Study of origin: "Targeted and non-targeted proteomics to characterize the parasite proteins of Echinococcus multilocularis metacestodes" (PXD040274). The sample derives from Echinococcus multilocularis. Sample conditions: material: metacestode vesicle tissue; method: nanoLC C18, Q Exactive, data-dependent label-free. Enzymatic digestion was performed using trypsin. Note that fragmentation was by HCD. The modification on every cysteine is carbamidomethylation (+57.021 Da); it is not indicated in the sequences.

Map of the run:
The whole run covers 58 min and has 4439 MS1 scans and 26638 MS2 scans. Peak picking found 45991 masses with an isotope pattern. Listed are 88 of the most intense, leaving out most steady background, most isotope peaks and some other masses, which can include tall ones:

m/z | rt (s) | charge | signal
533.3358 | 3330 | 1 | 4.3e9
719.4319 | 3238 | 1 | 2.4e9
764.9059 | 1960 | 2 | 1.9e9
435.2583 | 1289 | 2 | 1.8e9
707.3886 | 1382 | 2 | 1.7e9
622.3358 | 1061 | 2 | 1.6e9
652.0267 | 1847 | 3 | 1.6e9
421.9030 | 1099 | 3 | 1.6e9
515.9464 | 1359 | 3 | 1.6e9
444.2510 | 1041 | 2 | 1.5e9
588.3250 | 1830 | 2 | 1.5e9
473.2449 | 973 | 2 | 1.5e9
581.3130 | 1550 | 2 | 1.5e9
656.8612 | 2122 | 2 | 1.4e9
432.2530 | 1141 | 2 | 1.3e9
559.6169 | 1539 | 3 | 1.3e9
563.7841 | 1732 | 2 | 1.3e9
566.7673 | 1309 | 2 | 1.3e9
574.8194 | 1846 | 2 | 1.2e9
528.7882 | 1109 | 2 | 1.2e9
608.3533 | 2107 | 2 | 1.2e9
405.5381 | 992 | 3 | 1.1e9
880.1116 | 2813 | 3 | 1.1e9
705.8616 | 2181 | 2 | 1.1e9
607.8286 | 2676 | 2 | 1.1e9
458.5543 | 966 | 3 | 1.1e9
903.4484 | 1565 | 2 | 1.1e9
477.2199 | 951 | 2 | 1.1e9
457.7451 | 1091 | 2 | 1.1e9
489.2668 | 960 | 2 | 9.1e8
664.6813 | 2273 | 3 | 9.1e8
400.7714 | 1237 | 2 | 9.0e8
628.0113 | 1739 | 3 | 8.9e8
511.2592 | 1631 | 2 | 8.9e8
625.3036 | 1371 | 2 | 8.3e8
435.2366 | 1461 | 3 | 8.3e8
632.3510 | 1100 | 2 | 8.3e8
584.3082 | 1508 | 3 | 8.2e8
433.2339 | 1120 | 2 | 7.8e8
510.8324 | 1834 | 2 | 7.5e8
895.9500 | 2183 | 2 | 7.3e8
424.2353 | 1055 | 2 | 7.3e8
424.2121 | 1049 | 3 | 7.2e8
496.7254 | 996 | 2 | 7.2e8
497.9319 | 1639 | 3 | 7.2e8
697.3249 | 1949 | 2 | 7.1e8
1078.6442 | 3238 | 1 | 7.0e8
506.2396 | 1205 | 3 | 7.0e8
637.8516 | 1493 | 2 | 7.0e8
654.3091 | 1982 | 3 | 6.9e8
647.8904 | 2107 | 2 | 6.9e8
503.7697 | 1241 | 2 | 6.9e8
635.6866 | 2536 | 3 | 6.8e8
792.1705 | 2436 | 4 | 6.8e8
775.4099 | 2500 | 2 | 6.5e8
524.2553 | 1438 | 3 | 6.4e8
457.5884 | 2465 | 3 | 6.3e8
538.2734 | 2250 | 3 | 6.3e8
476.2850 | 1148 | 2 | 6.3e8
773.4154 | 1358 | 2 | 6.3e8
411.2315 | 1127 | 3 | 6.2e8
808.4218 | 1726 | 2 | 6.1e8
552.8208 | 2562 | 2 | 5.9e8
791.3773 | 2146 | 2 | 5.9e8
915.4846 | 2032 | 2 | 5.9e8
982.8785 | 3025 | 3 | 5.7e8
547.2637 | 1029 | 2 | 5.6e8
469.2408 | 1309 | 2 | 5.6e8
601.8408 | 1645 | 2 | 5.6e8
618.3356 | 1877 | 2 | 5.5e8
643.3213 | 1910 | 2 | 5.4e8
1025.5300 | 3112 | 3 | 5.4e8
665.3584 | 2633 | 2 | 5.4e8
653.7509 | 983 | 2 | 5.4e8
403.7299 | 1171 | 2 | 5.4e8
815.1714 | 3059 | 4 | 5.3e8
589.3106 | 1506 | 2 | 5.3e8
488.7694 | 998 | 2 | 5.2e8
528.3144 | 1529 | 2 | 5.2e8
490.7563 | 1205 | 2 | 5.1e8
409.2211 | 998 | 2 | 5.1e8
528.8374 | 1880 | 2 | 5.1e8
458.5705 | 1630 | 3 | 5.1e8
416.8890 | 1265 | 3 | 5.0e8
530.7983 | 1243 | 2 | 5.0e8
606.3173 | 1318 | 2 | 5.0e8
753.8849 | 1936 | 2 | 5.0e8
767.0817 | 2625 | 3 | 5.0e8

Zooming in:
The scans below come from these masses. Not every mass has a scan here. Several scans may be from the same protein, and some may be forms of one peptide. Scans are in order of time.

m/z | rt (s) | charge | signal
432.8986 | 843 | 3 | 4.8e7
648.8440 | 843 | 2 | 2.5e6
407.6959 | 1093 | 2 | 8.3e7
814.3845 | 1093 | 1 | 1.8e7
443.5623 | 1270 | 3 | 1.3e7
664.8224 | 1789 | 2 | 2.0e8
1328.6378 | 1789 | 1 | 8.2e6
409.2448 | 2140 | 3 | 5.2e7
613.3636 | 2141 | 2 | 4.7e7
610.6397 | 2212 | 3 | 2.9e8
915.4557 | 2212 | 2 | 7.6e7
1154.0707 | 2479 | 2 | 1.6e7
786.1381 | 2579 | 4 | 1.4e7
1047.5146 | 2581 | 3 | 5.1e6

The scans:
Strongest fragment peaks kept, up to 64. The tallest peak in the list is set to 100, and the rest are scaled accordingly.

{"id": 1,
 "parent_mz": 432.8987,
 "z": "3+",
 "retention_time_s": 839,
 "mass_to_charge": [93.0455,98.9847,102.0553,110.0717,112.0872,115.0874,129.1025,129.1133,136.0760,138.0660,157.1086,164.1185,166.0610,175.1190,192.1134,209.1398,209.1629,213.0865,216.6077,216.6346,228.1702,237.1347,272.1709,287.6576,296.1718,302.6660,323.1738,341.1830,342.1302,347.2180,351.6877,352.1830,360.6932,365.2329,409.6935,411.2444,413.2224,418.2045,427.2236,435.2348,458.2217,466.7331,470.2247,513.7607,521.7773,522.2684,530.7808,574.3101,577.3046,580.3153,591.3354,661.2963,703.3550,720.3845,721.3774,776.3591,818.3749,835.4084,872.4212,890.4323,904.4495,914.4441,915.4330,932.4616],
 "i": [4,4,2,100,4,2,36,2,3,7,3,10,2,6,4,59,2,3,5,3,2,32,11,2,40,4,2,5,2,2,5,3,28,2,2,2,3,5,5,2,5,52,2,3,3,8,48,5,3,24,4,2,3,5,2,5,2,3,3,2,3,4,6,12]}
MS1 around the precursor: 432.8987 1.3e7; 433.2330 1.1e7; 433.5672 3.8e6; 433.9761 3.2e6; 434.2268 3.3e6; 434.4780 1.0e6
Fragment matches:
mz,ion
102.0553,imm(E)
110.0717,imm(H)
112.0872,imm(R-17)
129.1133,imm(R)
136.0760,imm(Y)
157.1086,y1-18
175.1190,y1
209.1398,a2
213.0865,internal PD
228.1702,internal VK
237.1347,b2
272.1709,y2
287.6576,y4-17(2+)
296.1718,y4(2+)
341.1830,internal KPD
342.1302,internal PDE
347.2180,b3-18
351.6877,y5-18(2+)
352.1830,y5-17(2+)
360.6932,y5(2+)
365.2329,b3
409.6935,y6-17(2+)
411.2444,y3-17
418.2045,y6(2+)
427.2236,p-17(3+)
458.2217,y7-17(2+)
466.7331,y7(2+)
470.2247,internal KPDE
521.7773,y8-18(2+)
522.2684,y8-17(2+)
530.7808,y8(2+)
574.3101,y4-17
577.3046,b5
580.3153,y9(2+)
591.3354,y4
661.2963,internal PDEYR
703.3550,y5-17
720.3845,y5
818.3749,y6-17
835.4084,y6
914.4441,y7-18
915.4330,y7-17
932.4616,y7
Best match: HVKPDEYRPR, probability 99%

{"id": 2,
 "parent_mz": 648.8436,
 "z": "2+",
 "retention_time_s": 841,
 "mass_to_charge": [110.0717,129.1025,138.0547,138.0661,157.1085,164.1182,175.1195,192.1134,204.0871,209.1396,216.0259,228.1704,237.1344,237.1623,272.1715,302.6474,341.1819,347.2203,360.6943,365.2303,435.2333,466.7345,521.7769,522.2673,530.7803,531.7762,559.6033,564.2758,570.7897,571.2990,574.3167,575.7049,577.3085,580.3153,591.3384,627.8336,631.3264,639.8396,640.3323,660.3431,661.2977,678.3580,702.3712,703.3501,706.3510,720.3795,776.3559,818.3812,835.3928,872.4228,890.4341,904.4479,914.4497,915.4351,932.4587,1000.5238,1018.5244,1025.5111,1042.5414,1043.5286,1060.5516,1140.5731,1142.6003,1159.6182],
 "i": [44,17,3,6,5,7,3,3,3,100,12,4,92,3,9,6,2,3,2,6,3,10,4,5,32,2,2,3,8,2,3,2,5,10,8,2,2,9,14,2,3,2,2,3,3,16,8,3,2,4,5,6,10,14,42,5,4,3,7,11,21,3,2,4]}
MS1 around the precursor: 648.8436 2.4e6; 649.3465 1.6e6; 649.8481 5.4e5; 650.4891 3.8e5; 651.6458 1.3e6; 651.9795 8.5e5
The same neutral mass as scan 1, in a different charge state and at about the same time. Shared peaks include that scan's y2, y4, y5, y5(2+), y7, y7(2+), y8(2+) and y9(2+).
Fragment matches:
mz,ion
110.0717,imm(H)
157.1085,y1-18
175.1195,y1
209.1396,a2
228.1704,internal VK
237.1344,b2
272.1715,y2
341.1819,internal KPD
347.2203,b3-18
360.6943,y5(2+)
365.2303,b3
466.7345,y7(2+)
521.7769,y8-18(2+)
522.2673,y8-17(2+)
530.7803,y8(2+)
577.3085,b5
580.3153,y9(2+)
591.3384,y4
639.8396,p-18(2+)
640.3323,p-17(2+)
661.2977,internal PDEYR
678.3580,a6
702.3712,y5-18
703.3501,y5-17
706.3510,b6
720.3795,y5
818.3812,y6-17
914.4497,y7-18
915.4351,y7-17
932.4587,y7
1025.5111,b8
1042.5414,y8-18
1043.5286,y8-17
1060.5516,y8
1142.6003,y9-17
1159.6182,y9
Best match: HVKPDEYRPR, probability 99%

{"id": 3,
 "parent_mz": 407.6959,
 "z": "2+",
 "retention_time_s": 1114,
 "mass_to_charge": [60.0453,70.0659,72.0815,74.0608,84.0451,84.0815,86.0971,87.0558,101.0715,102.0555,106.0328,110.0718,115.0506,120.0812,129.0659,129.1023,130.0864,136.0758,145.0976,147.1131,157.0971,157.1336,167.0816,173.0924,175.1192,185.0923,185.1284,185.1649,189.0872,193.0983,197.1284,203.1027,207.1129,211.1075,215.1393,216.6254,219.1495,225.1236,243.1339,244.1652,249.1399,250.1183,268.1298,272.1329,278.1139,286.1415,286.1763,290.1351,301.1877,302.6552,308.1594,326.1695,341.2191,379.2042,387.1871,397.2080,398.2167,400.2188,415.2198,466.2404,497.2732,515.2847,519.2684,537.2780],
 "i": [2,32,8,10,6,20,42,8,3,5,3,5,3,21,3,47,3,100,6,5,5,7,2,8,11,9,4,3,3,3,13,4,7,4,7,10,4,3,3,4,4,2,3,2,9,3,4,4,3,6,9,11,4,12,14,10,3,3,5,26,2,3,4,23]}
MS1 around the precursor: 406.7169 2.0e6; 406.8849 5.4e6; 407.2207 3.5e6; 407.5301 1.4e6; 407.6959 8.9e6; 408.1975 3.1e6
Fragment matches:
mz,ion
60.0453,imm(S)
87.0558,a2
115.0506,b2
120.0812,imm(F)
136.0758,imm(Y)
175.1192,y1
250.1183,a3
278.1139,b3
466.2404,y4
519.2684,y5-18
537.2780,y5
Best match: GGYASGFR, probability 99%

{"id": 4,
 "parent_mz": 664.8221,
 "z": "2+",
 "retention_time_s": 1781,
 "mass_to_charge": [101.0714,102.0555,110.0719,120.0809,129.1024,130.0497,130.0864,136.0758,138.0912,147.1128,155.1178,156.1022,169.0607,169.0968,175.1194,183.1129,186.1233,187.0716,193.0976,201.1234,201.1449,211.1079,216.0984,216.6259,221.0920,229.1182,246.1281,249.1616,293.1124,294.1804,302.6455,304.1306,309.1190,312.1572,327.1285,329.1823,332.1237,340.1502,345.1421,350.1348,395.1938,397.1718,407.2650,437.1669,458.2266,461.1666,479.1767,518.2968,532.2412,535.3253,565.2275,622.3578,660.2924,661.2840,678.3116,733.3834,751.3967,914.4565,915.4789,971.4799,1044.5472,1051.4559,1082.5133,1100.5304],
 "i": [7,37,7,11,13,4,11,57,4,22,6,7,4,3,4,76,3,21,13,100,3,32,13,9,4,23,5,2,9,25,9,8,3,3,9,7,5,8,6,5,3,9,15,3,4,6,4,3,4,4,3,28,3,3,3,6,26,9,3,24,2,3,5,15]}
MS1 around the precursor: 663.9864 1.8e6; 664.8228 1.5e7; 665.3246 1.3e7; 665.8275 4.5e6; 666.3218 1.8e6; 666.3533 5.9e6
Fragment matches:
mz,ion
101.0714,imm(Q)
102.0555,a1
120.0809,imm(F)
129.1024,y1-18
130.0864,y1-17
136.0758,imm(Y)
147.1128,y1
169.0607,internal EG-18
187.0716,internal EG
193.0976,internal GY-28
201.1234,a2
211.1079,b2-18
216.0984,internal SQ
221.0920,internal GY
229.1182,b2
293.1124,internal YE
294.1804,y2
327.1285,internal ESQ-18
329.1823,internal SQL
332.1237,internal EGY-18
340.1502,b3-18
345.1421,internal ESQ
350.1348,internal EGY
397.1718,b4-18
407.2650,y3
437.1669,internal GYES
458.2266,internal ESQL
479.1767,internal EGYE
518.2968,y4-17
535.3253,y4
622.3578,y5
733.3834,y6-18
751.3967,y6
914.4565,y7
971.4799,y8
1082.5133,y9-18
1100.5304,y9
Best match: EVEGYESQLFK, probability 99%

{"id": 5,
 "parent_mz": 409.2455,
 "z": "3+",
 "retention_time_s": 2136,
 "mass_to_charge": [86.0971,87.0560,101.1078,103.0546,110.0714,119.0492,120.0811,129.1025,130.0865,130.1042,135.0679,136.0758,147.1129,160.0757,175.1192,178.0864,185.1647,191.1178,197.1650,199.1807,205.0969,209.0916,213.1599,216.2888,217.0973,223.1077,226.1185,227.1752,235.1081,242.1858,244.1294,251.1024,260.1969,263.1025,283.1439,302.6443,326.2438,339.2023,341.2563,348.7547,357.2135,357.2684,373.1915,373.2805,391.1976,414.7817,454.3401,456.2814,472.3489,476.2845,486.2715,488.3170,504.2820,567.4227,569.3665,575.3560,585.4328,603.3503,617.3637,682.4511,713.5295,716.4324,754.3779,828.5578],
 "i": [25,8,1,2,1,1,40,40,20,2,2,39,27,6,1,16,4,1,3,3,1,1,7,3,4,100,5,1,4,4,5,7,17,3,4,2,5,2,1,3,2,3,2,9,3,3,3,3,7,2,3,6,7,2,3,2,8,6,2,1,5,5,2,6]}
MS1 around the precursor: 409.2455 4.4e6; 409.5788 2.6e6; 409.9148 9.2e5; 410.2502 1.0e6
Fragment matches:
mz,ion
86.0971,imm(L/I)
101.1078,imm(K)
120.0811,imm(F)
129.1025,y1-18
130.0865,y1-17
130.1042,y1-18 13C
136.0758,imm(Y)
147.1129,y1
185.1647,internal LV-28
199.1807,internal IL-28
213.1599,internal LV
223.1077,a2
227.1752,internal IL
235.1081,internal FD-28
242.1858,y2-18
244.1294,internal DK
251.1024,b2
260.1969,y2
263.1025,internal FD
326.2438,internal LVI
341.2563,internal KLV
348.7547,y6-17(2+)
357.2135,internal DKL
357.2684,y6(2+)
373.2805,y3
391.1976,internal FDK
414.7817,y7(2+)
454.3401,y4-18
456.2814,internal DKLV
472.3489,y4
488.3170,y8(2+)
504.2820,internal FDKL
585.4328,y5
713.5295,y6
754.3779,b6
828.5578,y7
Best match: SYFDKLVILK, probability 99%

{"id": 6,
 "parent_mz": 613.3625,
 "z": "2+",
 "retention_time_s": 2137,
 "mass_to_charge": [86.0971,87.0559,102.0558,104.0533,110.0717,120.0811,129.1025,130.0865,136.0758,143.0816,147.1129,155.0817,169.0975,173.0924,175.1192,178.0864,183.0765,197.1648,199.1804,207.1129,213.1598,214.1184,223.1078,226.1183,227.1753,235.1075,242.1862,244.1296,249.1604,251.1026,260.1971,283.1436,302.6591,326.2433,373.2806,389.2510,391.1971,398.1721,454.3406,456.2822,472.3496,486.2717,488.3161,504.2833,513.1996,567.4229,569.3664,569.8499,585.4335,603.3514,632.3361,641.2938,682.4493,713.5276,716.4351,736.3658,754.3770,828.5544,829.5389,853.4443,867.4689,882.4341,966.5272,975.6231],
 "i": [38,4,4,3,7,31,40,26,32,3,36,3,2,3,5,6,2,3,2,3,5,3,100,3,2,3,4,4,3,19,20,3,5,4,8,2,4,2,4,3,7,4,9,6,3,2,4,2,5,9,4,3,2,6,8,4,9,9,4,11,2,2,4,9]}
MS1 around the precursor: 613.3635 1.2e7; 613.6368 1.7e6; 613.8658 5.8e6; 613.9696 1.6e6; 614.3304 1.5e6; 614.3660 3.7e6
The same neutral mass as scan 5, in a different charge state and at about the same time. Shared peaks include scan 5's y1, y2, y3, y4, y5, y6, y7 and y8(2+).
Fragment matches:
mz,ion
86.0971,imm(L/I)
120.0811,imm(F)
129.1025,y1-18
130.0865,y1-17
136.0758,imm(Y)
147.1129,y1
199.1804,internal IL-28
213.1598,internal LV
223.1078,a2
227.1753,internal IL
242.1862,y2-18
244.1296,internal DK
251.1026,b2
260.1971,y2
326.2433,internal LVI
373.2806,y3
391.1971,internal FDK
398.1721,b3
454.3406,y4-18
456.2822,internal DKLV
472.3496,y4
488.3161,y8(2+)
504.2833,internal FDKL
513.1996,b4
569.8499,y9(2+)
585.4335,y5
641.2938,b5
713.5276,y6
736.3658,b6-18
754.3770,b6
828.5544,y7
853.4443,b7
966.5272,b8
975.6231,y8
Best match: SYFDKLVILK, probability 99%

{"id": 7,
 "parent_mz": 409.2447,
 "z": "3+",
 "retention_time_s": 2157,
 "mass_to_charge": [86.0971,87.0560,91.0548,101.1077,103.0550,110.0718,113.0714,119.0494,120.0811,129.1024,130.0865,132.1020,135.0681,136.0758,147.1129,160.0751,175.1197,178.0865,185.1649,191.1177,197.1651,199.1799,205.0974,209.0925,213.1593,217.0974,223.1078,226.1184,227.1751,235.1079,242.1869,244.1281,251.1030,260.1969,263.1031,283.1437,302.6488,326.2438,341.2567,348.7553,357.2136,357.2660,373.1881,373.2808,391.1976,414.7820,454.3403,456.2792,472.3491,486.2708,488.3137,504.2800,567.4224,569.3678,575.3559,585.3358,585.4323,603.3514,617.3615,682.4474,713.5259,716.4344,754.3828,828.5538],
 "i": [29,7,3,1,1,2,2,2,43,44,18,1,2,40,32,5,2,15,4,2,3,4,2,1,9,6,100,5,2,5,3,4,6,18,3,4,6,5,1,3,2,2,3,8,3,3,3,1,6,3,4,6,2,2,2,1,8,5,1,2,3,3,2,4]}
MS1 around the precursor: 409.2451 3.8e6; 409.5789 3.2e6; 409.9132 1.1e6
The same neutral mass as scan 6, at another charge and at about the same time. Shared peaks include scan 6's y1, y2, y3, y4, y5, y6, y7 and y8(2+).
Fragment matches:
mz,ion
86.0971,imm(L/I)
101.1077,imm(K)
120.0811,imm(F)
129.1024,y1-18
130.0865,y1-17
136.0758,imm(Y)
147.1129,y1
185.1649,internal LV-28
199.1799,internal IL-28
213.1593,internal LV
223.1078,a2
227.1751,internal IL
235.1079,internal FD-28
242.1869,y2-18
244.1281,internal DK
251.1030,b2
260.1969,y2
263.1031,internal FD
326.2438,internal LVI
341.2567,internal KLV
348.7553,y6-17(2+)
357.2136,internal DKL
357.2660,y6(2+)
373.2808,y3
391.1976,internal FDK
414.7820,y7(2+)
454.3403,y4-18
456.2792,internal DKLV
472.3491,y4
488.3137,y8(2+)
504.2800,internal FDKL
585.4323,y5
713.5259,y6
754.3828,b6
828.5538,y7
Best match: SYFDKLVILK, probability 99%

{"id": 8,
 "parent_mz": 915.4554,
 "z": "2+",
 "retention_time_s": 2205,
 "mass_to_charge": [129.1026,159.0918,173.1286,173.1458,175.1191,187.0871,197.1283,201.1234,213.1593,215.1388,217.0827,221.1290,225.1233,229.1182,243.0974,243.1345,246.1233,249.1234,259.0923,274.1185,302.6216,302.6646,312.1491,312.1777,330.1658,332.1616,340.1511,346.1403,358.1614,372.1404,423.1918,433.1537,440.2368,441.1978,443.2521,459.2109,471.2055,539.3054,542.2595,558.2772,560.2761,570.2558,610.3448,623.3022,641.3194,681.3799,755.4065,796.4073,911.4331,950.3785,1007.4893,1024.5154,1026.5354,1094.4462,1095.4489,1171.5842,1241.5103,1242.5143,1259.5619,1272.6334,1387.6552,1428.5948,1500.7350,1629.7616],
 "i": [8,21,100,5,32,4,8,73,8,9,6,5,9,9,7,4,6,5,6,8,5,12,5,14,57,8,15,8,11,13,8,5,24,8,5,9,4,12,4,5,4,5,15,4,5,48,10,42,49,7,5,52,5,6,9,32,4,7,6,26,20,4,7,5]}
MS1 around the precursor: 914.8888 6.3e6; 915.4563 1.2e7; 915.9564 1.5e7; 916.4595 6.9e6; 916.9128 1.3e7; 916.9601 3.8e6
Fragment matches:
mz,ion
173.1286,a2
175.1191,y1
201.1234,b2
215.1388,internal EL-28
217.0827,internal DT
221.1290,internal TF-28
225.1233,internal EL-18
229.1182,internal VE
243.1345,internal EL
249.1234,internal TF
312.1777,y2
330.1658,b3
340.1511,internal ELD-18
358.1614,internal ELD
440.2368,y3
443.2521,b4
459.2109,internal ELDT
539.3054,y4
558.2772,b5
610.3448,y5
641.3194,b6-18
681.3799,y6
796.4073,y7
911.4331,y8
1007.4893,y9-17
1024.5154,y9
1171.5842,y10
1272.6334,y11
1387.6552,y12
1500.7350,y13
Best match: TVELDTFLDDAAVQHR, probability 99%

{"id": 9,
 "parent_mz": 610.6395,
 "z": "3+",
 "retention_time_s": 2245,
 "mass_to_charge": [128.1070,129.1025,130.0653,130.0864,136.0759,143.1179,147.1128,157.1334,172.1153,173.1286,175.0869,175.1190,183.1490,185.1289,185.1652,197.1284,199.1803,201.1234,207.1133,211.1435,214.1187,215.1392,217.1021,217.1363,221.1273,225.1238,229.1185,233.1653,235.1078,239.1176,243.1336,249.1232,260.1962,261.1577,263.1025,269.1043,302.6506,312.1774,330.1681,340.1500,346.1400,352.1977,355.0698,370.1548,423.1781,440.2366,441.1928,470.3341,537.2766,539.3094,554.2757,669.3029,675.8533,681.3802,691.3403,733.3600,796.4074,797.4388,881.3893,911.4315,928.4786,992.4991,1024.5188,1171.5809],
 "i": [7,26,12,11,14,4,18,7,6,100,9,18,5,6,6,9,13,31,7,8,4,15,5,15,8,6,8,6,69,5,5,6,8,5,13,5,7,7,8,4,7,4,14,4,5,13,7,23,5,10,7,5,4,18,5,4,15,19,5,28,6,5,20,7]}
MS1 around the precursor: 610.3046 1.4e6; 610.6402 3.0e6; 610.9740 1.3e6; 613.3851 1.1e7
Same neutral mass as scan 8, at another charge. Shared peaks include that scan's y2, y3, y4, y6, y7, y8, y9 and y10.
Fragment matches:
mz,ion
173.1286,a2
175.1190,y1
201.1234,b2
312.1774,y2
330.1681,b3
440.2366,y3
539.3094,y4
681.3802,y6
796.4074,y7
911.4315,y8
1024.5188,y9
1171.5809,y10
Best match: TVELDTFLDDAAVQHR, probability 99%

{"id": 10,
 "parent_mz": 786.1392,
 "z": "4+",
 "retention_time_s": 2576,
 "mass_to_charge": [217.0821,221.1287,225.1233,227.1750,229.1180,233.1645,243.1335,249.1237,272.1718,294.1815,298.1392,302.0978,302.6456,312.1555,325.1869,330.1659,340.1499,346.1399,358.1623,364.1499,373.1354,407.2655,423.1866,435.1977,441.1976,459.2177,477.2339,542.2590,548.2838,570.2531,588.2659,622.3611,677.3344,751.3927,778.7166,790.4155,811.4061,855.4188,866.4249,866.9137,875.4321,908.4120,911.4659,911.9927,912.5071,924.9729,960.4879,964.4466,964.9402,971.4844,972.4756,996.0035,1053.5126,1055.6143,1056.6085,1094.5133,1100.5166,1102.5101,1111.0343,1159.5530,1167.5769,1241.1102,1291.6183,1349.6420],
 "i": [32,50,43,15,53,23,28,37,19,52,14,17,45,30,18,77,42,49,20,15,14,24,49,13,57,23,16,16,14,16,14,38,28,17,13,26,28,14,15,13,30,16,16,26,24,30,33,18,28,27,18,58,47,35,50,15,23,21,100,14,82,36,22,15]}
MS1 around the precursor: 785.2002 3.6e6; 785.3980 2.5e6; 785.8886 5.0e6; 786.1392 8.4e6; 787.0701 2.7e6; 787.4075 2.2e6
Fragment matches:
mz,ion
217.0821,internal DT
221.1287,internal TF-28
225.1233,internal EL-18
229.1180,internal VE
243.1335,internal EL
249.1237,internal TF
294.1815,y2
302.0978,internal DDA
312.1555,b3-18
330.1659,b3
340.1499,internal ELD-18
346.1399,internal DTF-18
358.1623,internal ELD
364.1499,internal DTF
373.1354,internal DDAA
407.2655,y3
477.2339,y8-18(2+)
542.2590,y9-17(2+)
622.3611,y5
751.3927,y6
778.7166,y20(3+)
811.4061,y13(2+)
866.4249,y14-18(2+)
866.9137,y14-17(2+)
875.4321,y14(2+)
924.9729,y15(2+)
960.4879,y16(2+)
971.4844,y8
996.0035,y17(2+)
1053.5126,y18(2+)
1100.5166,y9
1102.5101,y19-17(2+)
1111.0343,y19(2+)
1167.5769,y20(2+)
1241.1102,y21(2+)
1291.6183,b12
Best match: TVELDTFLDDAAVQHREVEGYESQLFK picked at isotope +2, probability 99%

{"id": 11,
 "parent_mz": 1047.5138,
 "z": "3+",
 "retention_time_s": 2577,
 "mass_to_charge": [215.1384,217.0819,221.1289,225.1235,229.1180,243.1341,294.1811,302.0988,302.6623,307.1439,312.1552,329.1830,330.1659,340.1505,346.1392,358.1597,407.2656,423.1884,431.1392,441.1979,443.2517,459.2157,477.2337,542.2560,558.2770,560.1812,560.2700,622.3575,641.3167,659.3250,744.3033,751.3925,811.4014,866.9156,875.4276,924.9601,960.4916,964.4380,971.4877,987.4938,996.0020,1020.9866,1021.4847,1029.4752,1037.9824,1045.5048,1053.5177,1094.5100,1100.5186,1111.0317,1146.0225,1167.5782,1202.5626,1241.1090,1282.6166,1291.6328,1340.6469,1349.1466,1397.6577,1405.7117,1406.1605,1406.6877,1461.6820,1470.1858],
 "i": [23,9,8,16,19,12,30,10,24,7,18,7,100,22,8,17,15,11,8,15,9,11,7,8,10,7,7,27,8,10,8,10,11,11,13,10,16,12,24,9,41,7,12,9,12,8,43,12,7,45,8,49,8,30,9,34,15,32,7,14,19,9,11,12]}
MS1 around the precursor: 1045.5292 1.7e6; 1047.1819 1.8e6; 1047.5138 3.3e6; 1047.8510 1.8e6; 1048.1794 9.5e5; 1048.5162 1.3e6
Fragment matches:
mz,ion
215.1384,internal EL-28
217.0819,internal DT
225.1235,internal EL-18
229.1180,internal VE
243.1341,internal EL
294.1811,y2
302.0988,internal DDA
312.1552,b3-18
329.1830,internal SQL
330.1659,b3
340.1505,internal ELD-18
358.1597,internal ELD
407.2656,y3
443.2517,b4
477.2337,internal LDTF
542.2560,y9-17(2+)
558.2770,b5
622.3575,y5
641.3167,b6-18
659.3250,b6
751.3925,y6
811.4014,y13(2+)
866.9156,y14-17(2+)
875.4276,y14(2+)
924.9601,y15(2+)
960.4916,y16(2+)
971.4877,y8
987.4938,y17-17(2+)
996.0020,y17(2+)
1053.5177,y18(2+)
1100.5186,y9
1111.0317,y19(2+)
1167.5782,y20(2+)
1202.5626,b11-18
1241.1090,y21(2+)
1282.6166,y22-18(2+)
1291.6328,y22(2+)
1349.1466,y23(2+)
1461.6820,y25-17(2+)
Best match: TVELDTFLDDAAVQHREVEGYESQLFK picked at isotope +1, probability 99%

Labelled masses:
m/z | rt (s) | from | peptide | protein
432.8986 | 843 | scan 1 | HVKPDEYRPR | Actin modulator protein (A0A068Y8T5)
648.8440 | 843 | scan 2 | HVKPDEYRPR | Actin modulator protein (A0A068Y8T5)
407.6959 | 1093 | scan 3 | GGYASGFR | Actin modulator protein (A0A068Y8T5)
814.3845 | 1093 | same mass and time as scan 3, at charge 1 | GGYASGFR | Actin modulator protein (A0A068Y8T5)
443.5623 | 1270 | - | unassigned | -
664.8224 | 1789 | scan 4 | EVEGYESQLFK | Actin modulator protein (A0A068Y8T5)
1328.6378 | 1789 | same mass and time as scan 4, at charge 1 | EVEGYESQLFK | Actin modulator protein (A0A068Y8T5)
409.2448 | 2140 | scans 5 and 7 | SYFDKLVILK | Actin modulator protein (A0A068Y8T5)
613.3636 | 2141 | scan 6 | SYFDKLVILK | Actin modulator protein (A0A068Y8T5)
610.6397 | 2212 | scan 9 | TVELDTFLDDAAVQHR | Actin modulator protein (A0A068Y8T5)
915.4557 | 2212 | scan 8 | TVELDTFLDDAAVQHR | Actin modulator protein (A0A068Y8T5)
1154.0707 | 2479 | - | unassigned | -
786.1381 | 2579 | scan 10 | TVELDTFLDDAAVQHREVEGYESQLFK picked at isotope +2 | Actin modulator protein (A0A068Y8T5)
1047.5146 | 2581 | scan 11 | TVELDTFLDDAAVQHREVEGYESQLFK picked at isotope +1 | Actin modulator protein (A0A068Y8T5)

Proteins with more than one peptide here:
- Scans 1, 2, 3, 4, 5, 6, 7, 8, 9, 10 and 11: 6 peptides of Actin modulator protein (EmuJ_000882500, A0A068Y8T5). These scans cover residues 157-211 of its 408 residues.